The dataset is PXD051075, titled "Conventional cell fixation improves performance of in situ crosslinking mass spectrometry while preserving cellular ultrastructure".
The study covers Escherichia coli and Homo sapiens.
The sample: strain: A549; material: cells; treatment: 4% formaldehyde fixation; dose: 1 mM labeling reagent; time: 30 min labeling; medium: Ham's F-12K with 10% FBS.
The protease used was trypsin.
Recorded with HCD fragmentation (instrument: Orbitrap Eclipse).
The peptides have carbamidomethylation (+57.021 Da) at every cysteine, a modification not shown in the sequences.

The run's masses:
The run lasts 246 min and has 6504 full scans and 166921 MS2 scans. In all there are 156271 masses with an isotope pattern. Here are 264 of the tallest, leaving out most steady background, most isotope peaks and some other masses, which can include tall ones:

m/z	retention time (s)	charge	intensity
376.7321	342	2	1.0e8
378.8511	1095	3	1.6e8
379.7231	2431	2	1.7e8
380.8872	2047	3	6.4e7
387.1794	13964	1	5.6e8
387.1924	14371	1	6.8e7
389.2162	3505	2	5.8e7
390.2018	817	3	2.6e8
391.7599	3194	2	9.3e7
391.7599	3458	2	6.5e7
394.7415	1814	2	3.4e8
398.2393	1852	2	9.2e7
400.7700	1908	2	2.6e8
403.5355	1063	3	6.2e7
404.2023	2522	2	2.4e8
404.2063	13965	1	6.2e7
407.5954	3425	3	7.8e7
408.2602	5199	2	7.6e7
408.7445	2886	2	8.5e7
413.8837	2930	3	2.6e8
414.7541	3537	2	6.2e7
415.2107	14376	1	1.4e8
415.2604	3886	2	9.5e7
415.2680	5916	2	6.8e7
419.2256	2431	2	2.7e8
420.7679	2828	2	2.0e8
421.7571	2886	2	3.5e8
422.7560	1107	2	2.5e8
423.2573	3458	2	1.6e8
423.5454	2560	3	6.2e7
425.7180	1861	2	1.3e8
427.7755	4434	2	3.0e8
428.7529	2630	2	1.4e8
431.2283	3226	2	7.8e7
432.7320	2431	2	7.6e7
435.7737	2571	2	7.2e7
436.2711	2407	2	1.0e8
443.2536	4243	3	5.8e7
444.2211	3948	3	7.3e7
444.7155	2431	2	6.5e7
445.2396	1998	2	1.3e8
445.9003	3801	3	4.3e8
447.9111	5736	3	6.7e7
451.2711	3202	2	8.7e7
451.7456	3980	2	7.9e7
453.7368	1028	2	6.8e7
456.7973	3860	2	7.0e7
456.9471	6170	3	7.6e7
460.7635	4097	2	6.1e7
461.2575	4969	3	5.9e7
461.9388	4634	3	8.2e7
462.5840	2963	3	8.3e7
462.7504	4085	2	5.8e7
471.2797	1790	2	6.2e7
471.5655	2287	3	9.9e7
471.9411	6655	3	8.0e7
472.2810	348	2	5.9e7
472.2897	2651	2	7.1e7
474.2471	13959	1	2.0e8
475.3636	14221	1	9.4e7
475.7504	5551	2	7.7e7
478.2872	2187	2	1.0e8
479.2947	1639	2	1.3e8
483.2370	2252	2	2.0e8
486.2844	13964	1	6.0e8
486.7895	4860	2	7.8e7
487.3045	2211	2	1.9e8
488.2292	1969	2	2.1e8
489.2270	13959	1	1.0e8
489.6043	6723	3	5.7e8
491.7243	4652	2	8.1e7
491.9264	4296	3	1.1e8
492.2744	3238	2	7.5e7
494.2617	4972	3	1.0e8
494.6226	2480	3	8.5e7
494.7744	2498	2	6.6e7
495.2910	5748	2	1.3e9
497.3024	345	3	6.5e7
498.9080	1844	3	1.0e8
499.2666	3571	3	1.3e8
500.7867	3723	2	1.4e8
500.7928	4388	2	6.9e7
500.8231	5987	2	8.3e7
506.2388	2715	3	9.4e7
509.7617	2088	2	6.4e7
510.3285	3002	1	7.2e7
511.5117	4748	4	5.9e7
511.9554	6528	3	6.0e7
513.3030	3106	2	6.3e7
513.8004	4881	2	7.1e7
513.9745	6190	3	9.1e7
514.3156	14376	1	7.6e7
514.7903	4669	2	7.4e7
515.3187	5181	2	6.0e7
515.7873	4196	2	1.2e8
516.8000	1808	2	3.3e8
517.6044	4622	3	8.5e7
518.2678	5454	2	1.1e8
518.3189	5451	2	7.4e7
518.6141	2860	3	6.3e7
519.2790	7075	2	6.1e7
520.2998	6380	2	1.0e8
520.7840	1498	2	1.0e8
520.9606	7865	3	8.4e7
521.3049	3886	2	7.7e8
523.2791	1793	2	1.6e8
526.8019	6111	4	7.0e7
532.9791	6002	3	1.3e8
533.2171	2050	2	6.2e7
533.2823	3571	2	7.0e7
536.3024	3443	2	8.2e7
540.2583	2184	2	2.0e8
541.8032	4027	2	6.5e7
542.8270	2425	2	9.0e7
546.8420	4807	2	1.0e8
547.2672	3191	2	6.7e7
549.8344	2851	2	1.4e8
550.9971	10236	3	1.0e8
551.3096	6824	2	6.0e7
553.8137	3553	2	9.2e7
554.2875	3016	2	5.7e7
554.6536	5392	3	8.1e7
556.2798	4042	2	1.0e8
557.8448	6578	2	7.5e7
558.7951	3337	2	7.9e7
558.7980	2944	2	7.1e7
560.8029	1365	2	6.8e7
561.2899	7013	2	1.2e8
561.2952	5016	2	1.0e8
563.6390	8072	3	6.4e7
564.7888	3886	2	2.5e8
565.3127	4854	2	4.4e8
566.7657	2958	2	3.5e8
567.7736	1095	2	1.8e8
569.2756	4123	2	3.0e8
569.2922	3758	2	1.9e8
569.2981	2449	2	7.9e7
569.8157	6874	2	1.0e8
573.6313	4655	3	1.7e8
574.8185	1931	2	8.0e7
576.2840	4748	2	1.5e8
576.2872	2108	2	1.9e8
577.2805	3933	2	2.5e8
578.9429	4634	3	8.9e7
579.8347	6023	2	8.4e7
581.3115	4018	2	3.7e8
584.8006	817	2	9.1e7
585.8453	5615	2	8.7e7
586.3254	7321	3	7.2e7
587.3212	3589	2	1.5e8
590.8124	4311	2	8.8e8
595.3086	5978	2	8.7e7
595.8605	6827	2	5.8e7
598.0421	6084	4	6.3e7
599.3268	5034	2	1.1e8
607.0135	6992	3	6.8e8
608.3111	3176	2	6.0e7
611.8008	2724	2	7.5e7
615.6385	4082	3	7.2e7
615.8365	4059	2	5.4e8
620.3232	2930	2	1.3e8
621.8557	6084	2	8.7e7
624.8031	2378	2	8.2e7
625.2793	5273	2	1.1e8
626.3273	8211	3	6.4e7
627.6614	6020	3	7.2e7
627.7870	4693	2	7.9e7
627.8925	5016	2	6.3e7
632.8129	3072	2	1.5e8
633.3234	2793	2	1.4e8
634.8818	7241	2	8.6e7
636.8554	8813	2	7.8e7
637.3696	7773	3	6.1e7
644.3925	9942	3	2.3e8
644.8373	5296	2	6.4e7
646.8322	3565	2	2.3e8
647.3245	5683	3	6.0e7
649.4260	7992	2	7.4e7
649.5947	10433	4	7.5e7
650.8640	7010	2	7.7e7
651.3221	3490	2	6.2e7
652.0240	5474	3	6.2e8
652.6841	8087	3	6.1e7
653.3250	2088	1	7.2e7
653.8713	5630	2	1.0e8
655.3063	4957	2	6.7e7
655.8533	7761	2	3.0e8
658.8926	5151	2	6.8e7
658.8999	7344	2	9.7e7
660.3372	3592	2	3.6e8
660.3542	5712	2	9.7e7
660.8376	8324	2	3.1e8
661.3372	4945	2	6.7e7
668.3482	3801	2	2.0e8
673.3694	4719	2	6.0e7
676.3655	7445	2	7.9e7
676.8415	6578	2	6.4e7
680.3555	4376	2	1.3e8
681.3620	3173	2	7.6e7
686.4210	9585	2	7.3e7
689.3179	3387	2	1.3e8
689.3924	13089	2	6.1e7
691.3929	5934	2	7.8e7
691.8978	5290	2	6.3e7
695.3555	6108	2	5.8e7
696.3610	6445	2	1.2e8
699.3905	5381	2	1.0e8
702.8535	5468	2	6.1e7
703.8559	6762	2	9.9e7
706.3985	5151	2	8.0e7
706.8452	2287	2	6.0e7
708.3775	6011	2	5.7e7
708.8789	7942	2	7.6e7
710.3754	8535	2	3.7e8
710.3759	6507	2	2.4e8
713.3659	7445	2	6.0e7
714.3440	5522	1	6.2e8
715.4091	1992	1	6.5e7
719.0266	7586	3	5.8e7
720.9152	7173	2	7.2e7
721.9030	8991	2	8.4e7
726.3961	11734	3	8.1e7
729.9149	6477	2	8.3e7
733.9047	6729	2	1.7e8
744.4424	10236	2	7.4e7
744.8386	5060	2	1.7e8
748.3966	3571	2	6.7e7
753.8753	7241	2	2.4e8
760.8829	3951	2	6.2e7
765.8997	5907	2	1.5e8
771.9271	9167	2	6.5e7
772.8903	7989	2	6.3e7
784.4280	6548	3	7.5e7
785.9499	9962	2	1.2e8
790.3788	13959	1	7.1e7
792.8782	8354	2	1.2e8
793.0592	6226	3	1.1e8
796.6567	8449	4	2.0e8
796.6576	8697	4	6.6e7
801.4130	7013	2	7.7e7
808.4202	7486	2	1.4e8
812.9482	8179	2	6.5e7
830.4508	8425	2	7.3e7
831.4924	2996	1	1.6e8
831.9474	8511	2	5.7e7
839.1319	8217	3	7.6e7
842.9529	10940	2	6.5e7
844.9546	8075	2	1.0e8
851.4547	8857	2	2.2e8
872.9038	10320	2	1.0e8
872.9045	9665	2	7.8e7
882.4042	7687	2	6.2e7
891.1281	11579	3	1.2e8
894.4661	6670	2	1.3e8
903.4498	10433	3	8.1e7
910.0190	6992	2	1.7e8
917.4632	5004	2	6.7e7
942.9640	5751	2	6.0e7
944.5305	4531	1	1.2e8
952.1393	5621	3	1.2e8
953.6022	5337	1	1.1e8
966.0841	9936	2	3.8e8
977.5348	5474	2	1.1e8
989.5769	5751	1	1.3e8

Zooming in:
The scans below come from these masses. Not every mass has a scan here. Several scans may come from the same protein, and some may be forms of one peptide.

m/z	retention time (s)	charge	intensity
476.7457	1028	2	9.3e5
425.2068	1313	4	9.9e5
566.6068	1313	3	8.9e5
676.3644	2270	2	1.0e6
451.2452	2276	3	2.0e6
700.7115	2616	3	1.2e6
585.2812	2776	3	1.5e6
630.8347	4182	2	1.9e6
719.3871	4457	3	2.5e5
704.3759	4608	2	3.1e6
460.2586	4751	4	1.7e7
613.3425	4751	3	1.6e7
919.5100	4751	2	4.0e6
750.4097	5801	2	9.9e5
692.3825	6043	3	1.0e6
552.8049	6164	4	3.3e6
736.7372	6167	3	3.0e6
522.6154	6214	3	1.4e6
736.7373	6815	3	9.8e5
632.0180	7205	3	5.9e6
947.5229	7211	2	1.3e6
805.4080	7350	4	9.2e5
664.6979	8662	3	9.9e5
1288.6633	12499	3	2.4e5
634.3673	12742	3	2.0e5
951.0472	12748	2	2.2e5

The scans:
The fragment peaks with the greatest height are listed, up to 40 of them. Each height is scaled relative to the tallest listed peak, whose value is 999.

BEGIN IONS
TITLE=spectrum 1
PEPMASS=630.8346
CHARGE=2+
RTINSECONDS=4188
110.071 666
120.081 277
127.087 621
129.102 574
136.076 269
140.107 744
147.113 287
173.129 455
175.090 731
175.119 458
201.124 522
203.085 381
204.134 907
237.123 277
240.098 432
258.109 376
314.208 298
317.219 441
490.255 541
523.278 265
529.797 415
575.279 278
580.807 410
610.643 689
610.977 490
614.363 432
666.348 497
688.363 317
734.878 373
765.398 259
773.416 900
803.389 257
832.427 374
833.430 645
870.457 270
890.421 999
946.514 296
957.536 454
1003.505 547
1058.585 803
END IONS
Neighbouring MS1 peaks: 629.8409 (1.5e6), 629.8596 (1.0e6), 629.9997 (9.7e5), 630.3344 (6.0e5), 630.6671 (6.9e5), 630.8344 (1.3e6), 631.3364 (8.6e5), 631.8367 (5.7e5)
Peptide call: AMTK(prop)DNNLLGK (prob. 90%)
Source protein: Heat shock cognate 71 kDa protein (HSPA8, P11142) (or a close relative)
Assigned peaks: 204.13 [y2], 773.42 [y7], 1058.59 [y9], 175.09 [a2], 129.10 [y1-H2O], 957.54 [y8], 317.22 [y3], 529.80 [y9++], 203.09 [b2], 147.11 [y1]

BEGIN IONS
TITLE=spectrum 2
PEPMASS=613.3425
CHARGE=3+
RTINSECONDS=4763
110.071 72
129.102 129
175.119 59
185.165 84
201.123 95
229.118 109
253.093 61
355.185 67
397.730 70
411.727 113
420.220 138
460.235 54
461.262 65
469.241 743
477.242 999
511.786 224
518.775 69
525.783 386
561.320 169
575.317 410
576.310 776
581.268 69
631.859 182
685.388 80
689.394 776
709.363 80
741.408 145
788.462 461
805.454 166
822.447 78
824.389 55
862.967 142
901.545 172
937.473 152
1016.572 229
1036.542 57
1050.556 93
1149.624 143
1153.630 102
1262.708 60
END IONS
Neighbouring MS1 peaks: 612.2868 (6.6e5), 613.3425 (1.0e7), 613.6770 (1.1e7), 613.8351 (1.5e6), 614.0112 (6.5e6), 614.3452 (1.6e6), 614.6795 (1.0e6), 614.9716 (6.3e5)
Peptide call: LDKSQIHDIVLVGGSTR (prob. 99%)
Source protein: Heat shock cognate 71 kDa protein (HSPA8, P11142)
Assigned peaks: 477.24 [y5], 689.39 [y7], 576.31 [y6], 469.24 [b8++], 788.46 [y8], 575.32 [b10++], 525.78 [b9++], 1016.57 [y10], 631.86 [b11++], 901.55 [y9], 805.45 [y15++], 937.47 [b8], 741.41 [y14++], 1149.62 [b10], 862.97 [y16++], 420.22 [y4], 411.73 [b7++], 229.12 [b2], 1153.63 [y11], 201.12 [a2], 1050.56 [b9], 685.39 [b6], 822.45 [b7], 110.07 [imm(H)], 253.09 [HD internal], 1262.71 [b11], 175.12 [y1], 460.24 [b8-H2O++]

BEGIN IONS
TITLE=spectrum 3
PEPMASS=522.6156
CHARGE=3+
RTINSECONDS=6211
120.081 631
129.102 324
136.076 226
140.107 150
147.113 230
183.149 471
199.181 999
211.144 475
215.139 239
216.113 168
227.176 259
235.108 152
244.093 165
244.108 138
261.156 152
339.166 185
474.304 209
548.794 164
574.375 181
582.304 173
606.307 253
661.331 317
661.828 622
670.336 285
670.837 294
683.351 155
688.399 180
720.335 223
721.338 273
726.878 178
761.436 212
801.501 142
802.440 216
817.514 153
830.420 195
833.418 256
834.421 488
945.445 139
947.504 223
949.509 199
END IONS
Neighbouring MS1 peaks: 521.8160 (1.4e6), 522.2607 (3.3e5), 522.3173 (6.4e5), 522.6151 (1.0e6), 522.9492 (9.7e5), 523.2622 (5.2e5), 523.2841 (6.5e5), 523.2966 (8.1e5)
Peptide call: LLQDFFNGKELNK (prob. 99%)
Source protein: Heat shock cognate 71 kDa protein (HSPA8, P11142) (or a close relative)
Assigned peaks: 199.18 [a2], 120.08 [imm(F)], 661.83 [y11-NH3++], 129.10 [y1-H2O], 661.33 [y11-H2O++], 670.84 [y11++ isotope], 670.34 [y11++], 227.18 [b2], 606.31 [y10++], 147.11 [y1], 802.44 [y7], 949.51 [y8], 688.40 [y6], 726.88 [y12++], 244.09 [QD internal], 548.79 [y9++], 261.16 [y2]

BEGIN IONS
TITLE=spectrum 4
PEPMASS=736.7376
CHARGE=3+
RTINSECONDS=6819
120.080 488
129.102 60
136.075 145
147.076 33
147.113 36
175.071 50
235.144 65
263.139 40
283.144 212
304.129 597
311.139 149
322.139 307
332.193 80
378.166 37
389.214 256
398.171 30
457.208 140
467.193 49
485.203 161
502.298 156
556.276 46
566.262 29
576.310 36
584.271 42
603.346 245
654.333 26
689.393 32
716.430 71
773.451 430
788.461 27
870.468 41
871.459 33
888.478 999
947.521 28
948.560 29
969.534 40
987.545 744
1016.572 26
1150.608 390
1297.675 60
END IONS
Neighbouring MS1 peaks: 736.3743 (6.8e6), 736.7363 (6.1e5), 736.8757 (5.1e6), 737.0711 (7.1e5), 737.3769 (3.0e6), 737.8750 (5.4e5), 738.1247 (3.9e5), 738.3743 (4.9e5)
Peptide call: not identified

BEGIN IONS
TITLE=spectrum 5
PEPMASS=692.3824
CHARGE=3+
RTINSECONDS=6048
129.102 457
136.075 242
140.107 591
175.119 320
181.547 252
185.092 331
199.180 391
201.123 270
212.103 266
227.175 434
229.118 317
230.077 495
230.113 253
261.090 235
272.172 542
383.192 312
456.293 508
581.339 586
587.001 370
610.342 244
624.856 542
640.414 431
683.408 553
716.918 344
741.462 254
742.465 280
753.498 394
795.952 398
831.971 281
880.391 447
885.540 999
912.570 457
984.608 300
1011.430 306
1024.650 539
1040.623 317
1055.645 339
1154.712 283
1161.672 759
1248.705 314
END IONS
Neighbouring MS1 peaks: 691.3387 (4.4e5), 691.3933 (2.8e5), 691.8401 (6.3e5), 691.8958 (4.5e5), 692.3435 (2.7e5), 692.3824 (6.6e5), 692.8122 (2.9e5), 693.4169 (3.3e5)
Peptide call: LDSPAGTALSPSGHTK(prop)LLPR as its M+1 isotope (prob. 40%)
Source protein: Pyrroline-5-carboxylate reductase 1, mitochondrial (PYCR1, P32322), if the peptide is right
Assigned peaks: 1161.67 [y10], 581.34 [y10++], 624.86 [y11++], 272.17 [y2], 795.95 [y15++], 587.00 [y17+++], 716.92 [y13++], 175.12 [y1], 229.12 [b2], 1248.71 [y11], 201.12 [a2], 212.10 [AGT-H2O internal], 230.11 [AGT internal]

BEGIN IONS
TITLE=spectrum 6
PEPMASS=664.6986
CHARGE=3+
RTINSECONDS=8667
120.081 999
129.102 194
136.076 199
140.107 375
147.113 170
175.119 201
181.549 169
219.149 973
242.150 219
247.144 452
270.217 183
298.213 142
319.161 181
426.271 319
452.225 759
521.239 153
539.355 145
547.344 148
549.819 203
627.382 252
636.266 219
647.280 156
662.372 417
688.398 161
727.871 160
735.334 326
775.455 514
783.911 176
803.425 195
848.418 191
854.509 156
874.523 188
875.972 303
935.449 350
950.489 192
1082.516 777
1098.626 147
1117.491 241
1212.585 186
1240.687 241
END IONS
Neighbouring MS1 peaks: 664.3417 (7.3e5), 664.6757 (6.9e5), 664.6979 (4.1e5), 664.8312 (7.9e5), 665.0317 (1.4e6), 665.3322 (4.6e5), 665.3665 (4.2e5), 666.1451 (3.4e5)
Peptide call: IQK(prop)LLQDFFN(deam)GKELNK (prob. 40%)
Source protein: Heat shock cognate 71 kDa protein (HSPA8, P11142) (or a close relative), if the peptide is right
Assigned peaks: 120.08 [imm(F)], 426.27 [b3], 875.97 [y14++], 242.15 [b2], 803.43 [y7], 129.10 [y1-H2O], 950.49 [y8], 1212.59 [y10], 783.91 [y13++], 147.11 [y1], 688.40 [y6], 539.36 [b4]

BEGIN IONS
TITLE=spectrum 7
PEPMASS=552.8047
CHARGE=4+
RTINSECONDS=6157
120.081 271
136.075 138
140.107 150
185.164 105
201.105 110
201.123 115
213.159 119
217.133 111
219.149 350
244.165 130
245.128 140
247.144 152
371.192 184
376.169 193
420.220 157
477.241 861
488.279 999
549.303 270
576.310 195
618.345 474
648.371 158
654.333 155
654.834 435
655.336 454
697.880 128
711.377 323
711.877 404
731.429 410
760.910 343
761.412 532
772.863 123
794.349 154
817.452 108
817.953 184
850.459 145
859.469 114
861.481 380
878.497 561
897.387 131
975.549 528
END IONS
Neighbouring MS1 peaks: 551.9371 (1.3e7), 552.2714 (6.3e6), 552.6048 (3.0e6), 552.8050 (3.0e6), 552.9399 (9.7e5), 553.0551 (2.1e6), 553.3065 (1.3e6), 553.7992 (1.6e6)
Peptide call: DAK(prop)LDKSQIHDIVLVGGSTR (prob. 35%)
Source protein: Heat shock cognate 71 kDa protein (HSPA8, P11142), if the peptide is right
Assigned peaks: 477.24 [y5], 576.31 [y6], 371.19 [b3], 420.22 [y4], 654.33 [b11++]

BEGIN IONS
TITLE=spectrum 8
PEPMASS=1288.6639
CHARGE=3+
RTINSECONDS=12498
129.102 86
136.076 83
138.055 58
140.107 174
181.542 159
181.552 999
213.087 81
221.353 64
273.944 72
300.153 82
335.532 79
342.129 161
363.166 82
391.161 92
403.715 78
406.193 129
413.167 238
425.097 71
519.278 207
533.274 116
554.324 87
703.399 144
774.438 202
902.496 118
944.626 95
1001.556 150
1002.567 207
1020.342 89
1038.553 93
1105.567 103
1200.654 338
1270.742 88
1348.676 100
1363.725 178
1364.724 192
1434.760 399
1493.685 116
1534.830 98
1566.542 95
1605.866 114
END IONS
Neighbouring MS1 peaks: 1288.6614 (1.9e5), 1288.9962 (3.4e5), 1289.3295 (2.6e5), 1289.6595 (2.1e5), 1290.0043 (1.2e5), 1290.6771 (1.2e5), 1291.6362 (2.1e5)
Peptide call: LLQDFFN(deam)GK(prop)ELNKSINPDEAVAYGAAVQAAILSGDK (prob. 20%) / LLQDFFNGK(prop)ELNKSINPDEAVAYGAAVQAAILSGDK as its M+1 isotope (prob. 5%)
A deamidated peptide is hard to tell from a heavier isotope of the unmodified one.
Source protein: Heat shock cognate 71 kDa protein (HSPA8, P11142), if the peptide is right
Assigned peaks, taking the likeliest candidate: 1434.76 [y15], 1200.65 [y13], 413.17 [PDEA internal], 519.28 [y5], 774.44 [y8], 1364.72 [y14 isotope], 1363.73 [y14], 342.13 [PDE internal], 1001.56 [y10], 703.40 [y7], 406.19 [y4], 902.50 [y9], 391.16 [QDF internal], 129.10 [y1-H2O], 136.08 [imm(Y)], 363.17 [AYGA internal]

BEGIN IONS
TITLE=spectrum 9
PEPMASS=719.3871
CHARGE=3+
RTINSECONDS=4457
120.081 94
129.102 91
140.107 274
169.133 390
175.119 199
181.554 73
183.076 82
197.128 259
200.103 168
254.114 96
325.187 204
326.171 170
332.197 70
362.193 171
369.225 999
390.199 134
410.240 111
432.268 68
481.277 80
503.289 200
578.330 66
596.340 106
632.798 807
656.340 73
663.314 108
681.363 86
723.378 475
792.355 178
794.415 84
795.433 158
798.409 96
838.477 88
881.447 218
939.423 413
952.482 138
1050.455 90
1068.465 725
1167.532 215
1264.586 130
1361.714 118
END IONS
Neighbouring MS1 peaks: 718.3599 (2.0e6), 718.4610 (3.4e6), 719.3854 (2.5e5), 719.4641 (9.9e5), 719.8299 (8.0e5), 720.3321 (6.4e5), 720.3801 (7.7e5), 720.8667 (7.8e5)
Peptide call: AQPVQSK(prop)PQK(prop)ASAPAADPPR (prob. 40%)
Source protein: PDZ and LIM domain protein 7 (PDLIM7, Q9NR12), if the peptide is right
Assigned peaks: 369.23 [y3], 723.38 [y7], 881.45 [y9], 325.19 [QPV internal], 175.12 [y1], 362.19 [y7++], 200.10 [b2], 795.43 [b7], 952.48 [y10], 1361.71 [y13], 410.24 [K(prop)PQ internal], 596.34 [PVQSK(prop) internal], 681.36 [y13++], 794.42 [y8], 183.08 [b2-NH3], 481.28 [PQK(prop)A internal]

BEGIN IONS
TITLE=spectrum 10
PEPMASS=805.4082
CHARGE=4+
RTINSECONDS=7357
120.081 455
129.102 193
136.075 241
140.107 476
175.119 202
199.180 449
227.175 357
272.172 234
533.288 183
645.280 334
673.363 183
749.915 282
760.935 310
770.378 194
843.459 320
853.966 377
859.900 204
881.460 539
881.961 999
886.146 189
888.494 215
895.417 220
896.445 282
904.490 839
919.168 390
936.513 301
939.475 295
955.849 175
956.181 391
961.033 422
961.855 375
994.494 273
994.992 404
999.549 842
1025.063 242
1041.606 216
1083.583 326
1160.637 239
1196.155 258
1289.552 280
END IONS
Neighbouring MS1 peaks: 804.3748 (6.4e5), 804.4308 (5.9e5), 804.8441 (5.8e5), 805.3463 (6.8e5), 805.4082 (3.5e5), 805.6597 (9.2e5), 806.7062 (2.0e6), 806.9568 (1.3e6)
Peptide call: ILAHLTGTEFMQDPDEEHLK(prop)K(prop)SSQVPR (prob. 40%)
Source protein: PDZ and LIM domain protein 7 (PDLIM7, Q9NR12), if the peptide is right
Assigned peaks: 881.96 [y14++ isotope], 881.46 [y14++], 120.08 [imm(F)], 199.18 [a2], 994.99 [y16-NH3++ isotope], 227.18 [b2], 1083.58 [b10], 936.51 [b9], 994.49 [y16-NH3++], 272.17 [y2], 1041.61 [y8], 175.12 [y1], 673.36 [y6], 533.29 [b10-H2O++]

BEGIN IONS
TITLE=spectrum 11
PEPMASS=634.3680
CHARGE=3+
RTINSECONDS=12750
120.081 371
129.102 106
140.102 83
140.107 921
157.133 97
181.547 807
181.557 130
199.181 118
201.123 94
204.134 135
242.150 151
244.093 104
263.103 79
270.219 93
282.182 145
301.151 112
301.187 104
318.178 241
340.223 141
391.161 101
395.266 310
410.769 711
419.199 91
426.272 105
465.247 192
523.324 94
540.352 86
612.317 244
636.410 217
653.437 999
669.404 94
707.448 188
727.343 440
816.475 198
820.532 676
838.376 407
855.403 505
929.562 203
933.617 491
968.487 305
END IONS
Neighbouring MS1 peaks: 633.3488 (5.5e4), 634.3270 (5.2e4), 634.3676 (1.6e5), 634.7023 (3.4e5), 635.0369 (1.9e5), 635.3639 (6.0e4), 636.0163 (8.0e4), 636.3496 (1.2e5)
Peptide call: IPK(prop)IQK(prop)LLQDFFNGK (prob. 65%)
Source protein: Heat shock cognate 71 kDa protein (HSPA8, P11142) (or a close relative), if the peptide is right
Assigned peaks: 410.77 [b6++], 820.53 [b6], 855.40 [y7], 933.62 [b7], 727.34 [y6], 838.38 [y7-NH3], 120.08 [imm(F)], 395.27 [b3], 968.49 [y8], 612.32 [y5], 318.18 [y3], 636.41 [b5], 465.25 [y4], 707.45 [PK(prop)IQK(prop) internal], 242.15 [IQ internal], 282.18 [PK(prop) internal], 204.13 [y2], 301.15 [y3-NH3], 129.10 [y1-H2O], 426.27 [K(prop)IQ internal], 244.09 [QD internal], 391.16 [QDF internal], 523.32 [PK(prop)IQ internal], 419.20 [y7-H2O++], 263.10 [DF internal]

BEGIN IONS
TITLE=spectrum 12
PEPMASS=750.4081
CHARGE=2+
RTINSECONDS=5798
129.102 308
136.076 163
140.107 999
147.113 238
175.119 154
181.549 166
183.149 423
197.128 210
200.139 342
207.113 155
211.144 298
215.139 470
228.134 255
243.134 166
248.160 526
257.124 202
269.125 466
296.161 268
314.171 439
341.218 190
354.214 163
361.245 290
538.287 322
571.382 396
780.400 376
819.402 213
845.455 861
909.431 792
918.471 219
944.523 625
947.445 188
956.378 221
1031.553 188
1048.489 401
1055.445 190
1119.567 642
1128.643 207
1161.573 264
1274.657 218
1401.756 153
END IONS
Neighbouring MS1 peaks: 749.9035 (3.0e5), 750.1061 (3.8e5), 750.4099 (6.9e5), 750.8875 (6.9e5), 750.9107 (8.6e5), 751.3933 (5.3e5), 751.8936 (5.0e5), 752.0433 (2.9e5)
Peptide call: ELEK(prop)VCNPIITK (prob. 90%)
Source protein: Heat shock cognate 71 kDa protein (HSPA8, P11142)
Assigned peaks: 845.46 [y7], 944.52 [y8], 248.16 [y2], 215.14 [a2], 571.38 [y5], 538.29 [b4-H2O], 129.10 [y1-H2O], 361.25 [y3], 147.11 [y1], 1128.64 [y9], 243.13 [b2]

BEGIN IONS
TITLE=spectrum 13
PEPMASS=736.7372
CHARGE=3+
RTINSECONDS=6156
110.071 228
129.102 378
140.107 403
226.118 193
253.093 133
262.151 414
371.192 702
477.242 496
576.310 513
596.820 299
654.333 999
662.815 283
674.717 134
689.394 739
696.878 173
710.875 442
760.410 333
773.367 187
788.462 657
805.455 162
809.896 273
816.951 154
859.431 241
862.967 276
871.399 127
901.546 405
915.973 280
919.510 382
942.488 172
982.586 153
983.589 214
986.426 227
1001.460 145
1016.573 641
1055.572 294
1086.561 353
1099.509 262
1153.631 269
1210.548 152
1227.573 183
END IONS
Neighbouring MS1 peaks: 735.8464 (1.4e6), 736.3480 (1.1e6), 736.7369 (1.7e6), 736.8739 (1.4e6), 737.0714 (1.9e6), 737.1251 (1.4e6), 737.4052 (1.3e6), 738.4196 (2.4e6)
Relative to scan 2, the neutral mass is about 370.18 Da heavier. The peaks in common include that scan's y6, y7, y8, y9, y10, y11, y15++ and y16++. Shifted by that mass, divided by the ion's charge: that scan's b6 to 1055.57 (b9 here), b7++ to 596.82 (b10++ here), b8++ to 654.33 (b11++ here), b9++ to 710.88 (b12++ here), b10++ to 760.41 (b13++ here).
Peptide call: DAK(prop)LDKSQIHDIVLVGGSTR (prob. 90%)
Source protein: Heat shock cognate 71 kDa protein (HSPA8, P11142)
Assigned peaks: 654.33 [b11++], 689.39 [y7], 371.19 [b3], 788.46 [y8], 1016.57 [y10], 576.31 [y6], 477.24 [y5], 710.88 [b12++], 901.55 [y9], 919.51 [y17++], 760.41 [b13++], 596.82 [b10++], 1055.57 [b9], 862.97 [y16++], 1153.63 [y11], 110.07 [imm(H)], 942.49 [b8], 805.46 [y15++], 816.95 [b14++], 674.72 [y18+++], 253.09 [HD internal]

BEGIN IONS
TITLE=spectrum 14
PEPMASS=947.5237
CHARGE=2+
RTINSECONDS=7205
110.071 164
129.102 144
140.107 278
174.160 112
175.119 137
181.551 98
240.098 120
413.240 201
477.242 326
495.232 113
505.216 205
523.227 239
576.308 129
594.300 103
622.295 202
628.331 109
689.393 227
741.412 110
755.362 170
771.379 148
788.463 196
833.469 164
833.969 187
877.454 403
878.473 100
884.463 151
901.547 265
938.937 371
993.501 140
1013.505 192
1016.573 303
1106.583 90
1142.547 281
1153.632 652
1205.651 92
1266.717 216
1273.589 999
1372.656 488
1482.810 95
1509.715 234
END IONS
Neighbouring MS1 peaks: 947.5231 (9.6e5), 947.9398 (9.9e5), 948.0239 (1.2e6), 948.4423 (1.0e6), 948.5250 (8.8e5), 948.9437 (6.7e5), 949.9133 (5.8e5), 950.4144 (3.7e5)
Compared with scan 2, the neutral mass is about 56.03 Da heavier. Recurring here: that scan's y1, y5, y6, y7, y8, y9, y10 and y11. Shifted by that mass: that scan's b6 to 741.41, b7 to 878.47, b8 to 993.50, b9 to 1106.58, b10 to 1205.65.
Peptide call: LDK(prop)SQIHDIVLVGGSTR (prob. 90%)
Source protein: Heat shock cognate 71 kDa protein (HSPA8, P11142)
Assigned peaks: 1153.63 [y11], 477.24 [y5], 1016.57 [y10], 901.55 [y9], 689.39 [y7], 1266.72 [y12], 413.24 [b3], 788.46 [y8], 833.97 [y15++ isotope], 833.47 [y15++], 110.07 [imm(H)], 993.50 [b8], 175.12 [y1], 576.31 [y6], 741.41 [b6], 628.33 [b5], 878.47 [b7], 1205.65 [b10], 1106.58 [b9]

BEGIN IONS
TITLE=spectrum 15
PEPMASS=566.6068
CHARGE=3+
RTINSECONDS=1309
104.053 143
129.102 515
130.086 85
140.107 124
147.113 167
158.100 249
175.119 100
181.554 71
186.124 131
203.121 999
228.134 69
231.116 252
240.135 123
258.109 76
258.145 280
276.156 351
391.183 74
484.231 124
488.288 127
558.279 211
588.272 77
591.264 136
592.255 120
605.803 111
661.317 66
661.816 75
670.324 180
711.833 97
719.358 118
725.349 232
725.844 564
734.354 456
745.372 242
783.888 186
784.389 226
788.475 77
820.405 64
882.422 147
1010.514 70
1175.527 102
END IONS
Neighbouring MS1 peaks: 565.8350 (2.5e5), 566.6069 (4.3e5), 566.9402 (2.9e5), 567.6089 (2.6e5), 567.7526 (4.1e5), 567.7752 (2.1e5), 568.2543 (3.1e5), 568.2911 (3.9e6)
Peptide call: MVQEAEKYKAEDEK (prob. 99%)
Source protein: Heat shock cognate 71 kDa protein (HSPA8, P11142)
Assigned peaks: 203.12 [a2], 725.84 [y12-NH3++], 129.10 [y1-H2O], 734.35 [y12++], 276.16 [y2], 258.15 [y2-H2O], 231.12 [b2], 725.35 [y12-H2O++], 784.39 [y13++ isotope], 783.89 [y13++], 670.32 [y11++], 147.11 [y1], 882.42 [y7], 104.05 [imm(M)], 591.26 [y5], 719.36 [y6], 605.80 [y10++], 711.83 [b12++], 130.09 [y1-NH3], 258.11 [QE internal], 661.82 [y11-NH3++], 391.18 [y3], 1010.51 [y8], 228.13 [VQ internal], 661.32 [y11-H2O++]

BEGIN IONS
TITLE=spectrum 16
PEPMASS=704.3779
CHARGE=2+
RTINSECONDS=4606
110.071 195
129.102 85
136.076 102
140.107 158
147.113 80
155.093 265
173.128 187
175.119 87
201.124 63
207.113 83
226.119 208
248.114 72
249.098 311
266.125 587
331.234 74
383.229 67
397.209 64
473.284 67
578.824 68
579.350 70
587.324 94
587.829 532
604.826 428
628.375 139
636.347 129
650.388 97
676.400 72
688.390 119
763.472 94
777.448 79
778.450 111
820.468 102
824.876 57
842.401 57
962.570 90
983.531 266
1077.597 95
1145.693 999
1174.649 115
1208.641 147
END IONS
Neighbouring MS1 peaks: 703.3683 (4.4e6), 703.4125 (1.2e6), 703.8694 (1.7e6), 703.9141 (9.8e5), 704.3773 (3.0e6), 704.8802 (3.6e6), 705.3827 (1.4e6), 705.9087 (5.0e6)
Peptide call: YAPDK(prop)TSTVLTR (prob. 40%)
Source protein: PDZ and LIM domain protein 7 (PDLIM7, Q9NR12), if the peptide is right
Assigned peaks: 136.08 [imm(Y)], 587.32 [y10++], 175.12 [y1], 207.11 [a2], 777.45 [y7], 676.40 [y6], 578.82 [y10-NH3++]

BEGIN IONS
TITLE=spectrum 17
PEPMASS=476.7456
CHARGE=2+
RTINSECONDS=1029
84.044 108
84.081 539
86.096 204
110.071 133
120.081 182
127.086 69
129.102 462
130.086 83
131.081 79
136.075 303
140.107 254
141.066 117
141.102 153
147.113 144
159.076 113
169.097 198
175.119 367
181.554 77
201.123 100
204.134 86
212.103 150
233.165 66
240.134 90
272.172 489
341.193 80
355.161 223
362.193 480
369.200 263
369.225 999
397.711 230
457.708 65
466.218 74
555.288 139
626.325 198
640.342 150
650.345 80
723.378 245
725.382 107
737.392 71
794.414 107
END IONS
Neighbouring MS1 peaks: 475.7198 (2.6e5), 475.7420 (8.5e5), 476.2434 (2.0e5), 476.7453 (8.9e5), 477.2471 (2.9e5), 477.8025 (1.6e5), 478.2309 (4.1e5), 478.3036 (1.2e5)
Peptide call: ASAPAADPPR (prob. 99%)
Source protein: PDZ and LIM domain protein 7 (PDLIM7, Q9NR12)
Assigned peaks: 369.23 [y3], 272.17 [y2], 362.19 [y7++], 175.12 [y1], 723.38 [y7], 397.71 [y8++], 355.16 [PAAD internal], 626.33 [y6], 169.10 [AP internal], 141.10 [AP-CO internal], 212.10 [b3-H2O], 555.29 [y5], 141.07 [b2-H2O], 159.08 [b2], 794.41 [y8], 240.13 [APA internal], 131.08 [a2]

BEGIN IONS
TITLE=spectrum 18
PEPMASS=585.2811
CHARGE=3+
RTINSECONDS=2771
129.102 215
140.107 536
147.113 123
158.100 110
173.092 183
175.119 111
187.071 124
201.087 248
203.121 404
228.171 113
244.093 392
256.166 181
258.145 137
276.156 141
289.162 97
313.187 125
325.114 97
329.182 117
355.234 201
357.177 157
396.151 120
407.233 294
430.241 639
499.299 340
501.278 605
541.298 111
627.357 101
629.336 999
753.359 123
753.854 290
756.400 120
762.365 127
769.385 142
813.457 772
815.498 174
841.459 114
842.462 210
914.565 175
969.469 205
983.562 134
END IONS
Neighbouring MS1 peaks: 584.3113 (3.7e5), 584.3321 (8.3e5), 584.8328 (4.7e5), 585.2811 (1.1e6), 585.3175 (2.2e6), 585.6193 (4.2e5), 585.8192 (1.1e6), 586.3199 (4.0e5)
Peptide call: MVQEAEK(prop)YKAEDEK (prob. 20%) / MVQEAEKYK(prop)AEDEK (prob. 20%)
Too few site-determining ions to place the modification firmly.
Source protein: Heat shock cognate 71 kDa protein (HSPA8, P11142), if the peptide is right
Assigned peaks, taking the likeliest candidate: 203.12 [a2], 753.85 [y12-NH3++], 129.10 [y1-H2O], 276.16 [y2], 258.15 [y2-H2O], 762.37 [y12++], 753.36 [y12-H2O++], 147.11 [y1]

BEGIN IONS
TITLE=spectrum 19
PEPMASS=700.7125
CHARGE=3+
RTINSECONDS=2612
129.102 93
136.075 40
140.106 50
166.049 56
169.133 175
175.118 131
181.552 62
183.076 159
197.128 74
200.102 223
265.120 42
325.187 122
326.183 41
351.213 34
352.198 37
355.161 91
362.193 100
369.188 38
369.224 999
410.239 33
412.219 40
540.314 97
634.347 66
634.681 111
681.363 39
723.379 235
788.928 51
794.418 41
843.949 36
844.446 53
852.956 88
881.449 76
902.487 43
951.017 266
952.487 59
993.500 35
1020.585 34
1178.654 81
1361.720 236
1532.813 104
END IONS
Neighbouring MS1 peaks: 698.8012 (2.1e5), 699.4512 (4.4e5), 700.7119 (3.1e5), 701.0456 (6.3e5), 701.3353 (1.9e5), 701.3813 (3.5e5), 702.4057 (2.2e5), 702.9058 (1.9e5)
Against scan 17, this peptide measures about 1147.64 Da heavier. Shared peaks include scan 17's y1, y3, y7, y7++ and y8.
Peptide call: AQPVQSKPQK(prop)ASAPAADPPR (prob. 80%)
Source protein: PDZ and LIM domain protein 7 (PDLIM7, Q9NR12), if the peptide is right
Assigned peaks: 369.22 [y3], 951.02 [y18++], 1361.72 [y13], 723.38 [y7], 200.10 [b2], 169.13 [PV-CO internal], 183.08 [b2-NH3], 175.12 [y1], 325.19 [QPV internal], 634.68 [y18+++ isotope], 362.19 [y7++], 540.31 [PVQSK internal], 355.16 [PAAD internal], 852.96 [y16++], 881.45 [y9], 197.13 [PV internal], 634.35 [y18+++], 952.49 [y10], 844.45 [y16-NH3++], 788.93 [y15++], 902.49 [y17++], 794.42 [y8], 412.22 [PVQS internal], 681.36 [y13++], 352.20 [y3-NH3], 843.95 [y16-H2O++], 351.21 [y3-H2O], 410.24 [PQK(prop) internal]

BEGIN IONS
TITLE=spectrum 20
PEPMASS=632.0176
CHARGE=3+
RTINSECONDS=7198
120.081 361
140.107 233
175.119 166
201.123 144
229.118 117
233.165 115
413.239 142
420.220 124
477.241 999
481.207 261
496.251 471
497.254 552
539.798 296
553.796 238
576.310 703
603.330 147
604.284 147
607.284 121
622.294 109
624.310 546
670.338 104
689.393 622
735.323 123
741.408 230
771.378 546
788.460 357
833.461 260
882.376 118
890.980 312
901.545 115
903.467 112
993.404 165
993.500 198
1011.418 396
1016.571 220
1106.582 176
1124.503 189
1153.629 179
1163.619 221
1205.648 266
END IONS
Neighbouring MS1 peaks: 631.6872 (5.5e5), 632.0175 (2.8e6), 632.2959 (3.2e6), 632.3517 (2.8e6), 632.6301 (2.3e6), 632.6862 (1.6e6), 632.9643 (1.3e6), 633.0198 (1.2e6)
Same neutral mass as scan 14, at another charge and at about the same time. The peaks in common include that scan's y5, y6, y7, y8, y9, y10, y11 and y15++.
Peptide call: LDK(prop)SQIHDIVLVGGSTR (prob. 85%)
Source protein: Heat shock cognate 71 kDa protein (HSPA8, P11142)
Assigned peaks: 477.24 [y5], 576.31 [y6], 689.39 [y7], 497.25 [b8++], 788.46 [y8], 890.98 [y16++], 1205.65 [b10], 833.46 [y15++], 553.80 [b9++], 741.41 [b6], 1016.57 [y10], 993.50 [b8], 1153.63 [y11], 1106.58 [b9], 175.12 [y1], 603.33 [b10++], 201.12 [a2], 413.24 [b3], 420.22 [y4], 229.12 [b2], 901.55 [y9]

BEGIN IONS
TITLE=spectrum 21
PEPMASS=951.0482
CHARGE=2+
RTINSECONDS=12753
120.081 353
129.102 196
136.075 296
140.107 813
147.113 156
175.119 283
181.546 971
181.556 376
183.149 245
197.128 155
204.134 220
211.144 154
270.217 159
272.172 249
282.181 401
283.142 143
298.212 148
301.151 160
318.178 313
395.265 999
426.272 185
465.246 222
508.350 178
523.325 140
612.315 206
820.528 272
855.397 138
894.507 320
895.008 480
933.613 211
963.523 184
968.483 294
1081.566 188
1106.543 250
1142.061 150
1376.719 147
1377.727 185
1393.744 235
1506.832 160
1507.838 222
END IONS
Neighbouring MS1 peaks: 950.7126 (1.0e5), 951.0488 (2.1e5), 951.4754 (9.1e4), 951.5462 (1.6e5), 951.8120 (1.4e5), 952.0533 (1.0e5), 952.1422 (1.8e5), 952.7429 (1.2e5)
Peptide call: IPK(prop)IQK(prop)LLQDFFNGK (prob. 90%)
Source protein: Heat shock cognate 71 kDa protein (HSPA8, P11142) (or a close relative)
Assigned peaks: 395.27 [b3], 895.01 [y14++ isotope], 282.18 [PK(prop) internal], 120.08 [imm(F)], 894.51 [y14++], 318.18 [y3], 968.48 [y8], 820.53 [b6], 183.15 [a2], 1393.74 [y11], 1507.84 [y12 isotope], 465.25 [y4], 204.13 [y2], 933.61 [b7], 612.32 [y5], 129.10 [y1-H2O], 1081.57 [y9], 426.27 [K(prop)IQ internal], 1377.73 [y11-NH3 isotope], 508.35 [b4], 301.15 [y3-NH3], 1506.83 [y12], 270.22 [K(prop)I-CO internal], 147.11 [y1], 211.14 [b2], 298.21 [K(prop)I internal], 1376.72 [y11-NH3], 523.33 [PK(prop)IQ internal], 855.40 [y7]

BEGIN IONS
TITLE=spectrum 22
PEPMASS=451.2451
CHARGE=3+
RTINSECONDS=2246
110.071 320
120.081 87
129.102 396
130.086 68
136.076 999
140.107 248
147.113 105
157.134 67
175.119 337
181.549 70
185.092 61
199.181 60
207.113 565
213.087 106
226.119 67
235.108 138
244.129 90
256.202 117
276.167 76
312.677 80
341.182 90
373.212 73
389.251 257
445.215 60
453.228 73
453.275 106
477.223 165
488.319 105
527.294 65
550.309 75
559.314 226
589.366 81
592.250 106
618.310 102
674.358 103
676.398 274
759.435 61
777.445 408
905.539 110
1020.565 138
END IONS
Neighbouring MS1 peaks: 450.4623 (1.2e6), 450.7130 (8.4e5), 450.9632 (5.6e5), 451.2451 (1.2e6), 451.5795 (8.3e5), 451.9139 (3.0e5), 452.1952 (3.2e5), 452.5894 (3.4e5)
Peptide call: YAPDKTSTVLTR (prob. 99%)
Source protein: PDZ and LIM domain protein 7 (PDLIM7, Q9NR12)
Assigned peaks: 136.08 [imm(Y)], 207.11 [a2], 777.45 [y7], 175.12 [y1], 676.40 [y6], 389.25 [y3], 559.31 [y10++], 1020.57 [y9], 235.11 [b2], 905.54 [y8], 453.28 [y8++], 213.09 [PD internal], 488.32 [y4], 244.13 [DK internal], 341.18 [PDK internal], 589.37 [y5], 276.17 [y2], 550.31 [y10-H2O++], 373.21 [y10+++], 185.09 [PD-CO internal], 759.44 [y7-H2O]

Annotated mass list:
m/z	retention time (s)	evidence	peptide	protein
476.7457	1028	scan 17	ASAPAADPPR	PDLIM7
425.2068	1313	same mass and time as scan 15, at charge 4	MVQEAEKYKAEDEK	HSPA8
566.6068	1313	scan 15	MVQEAEKYKAEDEK	HSPA8
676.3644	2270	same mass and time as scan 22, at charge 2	YAPDKTSTVLTR	PDLIM7
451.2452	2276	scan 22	YAPDKTSTVLTR	PDLIM7
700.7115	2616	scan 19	AQPVQSKPQK(prop)ASAPAADPPR (uncertain)	PDLIM7, if the peptide is right
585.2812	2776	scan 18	MVQEAEK(prop)YKAEDEK (only a guess)	HSPA8, if the peptide is right
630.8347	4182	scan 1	AMTK(prop)DNNLLGK	HSPA8 (or a close relative)
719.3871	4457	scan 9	AQPVQSK(prop)PQK(prop)ASAPAADPPR (only a guess)	PDLIM7, if the peptide is right
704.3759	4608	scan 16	YAPDK(prop)TSTVLTR (only a guess)	PDLIM7, if the peptide is right
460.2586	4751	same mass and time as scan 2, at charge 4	LDKSQIHDIVLVGGSTR	HSPA8
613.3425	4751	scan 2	LDKSQIHDIVLVGGSTR	HSPA8
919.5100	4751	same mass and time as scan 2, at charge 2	LDKSQIHDIVLVGGSTR	HSPA8
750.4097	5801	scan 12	ELEK(prop)VCNPIITK	HSPA8
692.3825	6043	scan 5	LDSPAGTALSPSGHTK(prop)LLPR as its M+1 isotope (only a guess)	PYCR1, if the peptide is right
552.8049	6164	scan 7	DAK(prop)LDKSQIHDIVLVGGSTR (only a guess)	HSPA8, if the peptide is right
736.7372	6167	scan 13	DAK(prop)LDKSQIHDIVLVGGSTR	HSPA8
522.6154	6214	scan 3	LLQDFFNGKELNK	HSPA8 (or a close relative)
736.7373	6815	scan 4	not assigned	-
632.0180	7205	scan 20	LDK(prop)SQIHDIVLVGGSTR	HSPA8
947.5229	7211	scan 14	LDK(prop)SQIHDIVLVGGSTR	HSPA8
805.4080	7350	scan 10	ILAHLTGTEFMQDPDEEHLK(prop)K(prop)SSQVPR (only a guess)	PDLIM7, if the peptide is right
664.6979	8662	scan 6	IQK(prop)LLQDFFN(deam)GKELNK (only a guess)	HSPA8 (or a close relative), if the peptide is right
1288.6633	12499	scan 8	LLQDFFN(deam)GK(prop)ELNKSINPDEAVAYGAAVQAAILSGDK (only a guess)	HSPA8, if the peptide is right
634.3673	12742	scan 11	IPK(prop)IQK(prop)LLQDFFNGK (uncertain)	HSPA8 (or a close relative), if the peptide is right
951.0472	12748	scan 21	IPK(prop)IQK(prop)LLQDFFNGK	HSPA8 (or a close relative)

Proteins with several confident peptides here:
- Scans 1, 2, 3, 12, 13, 14, 15, 20 and 21: 7 peptides of Heat shock cognate 71 kDa protein (HSPA8, P11142). These scans cover residues 323-361, 448-458, 518-531 and 598-609 of its 646 residues. 3 of the peptides could also come from a close relative. Scans 6, 7, 8, 11 and 18 may belong here too.
- Scans 17 and 22: 2 peptides of PDZ and LIM domain protein 7 (PDLIM7, Q9NR12). These scans cover residues 94-103 and 234-245 of its 457 residues. Scans 9, 10, 16 and 19 may belong here too.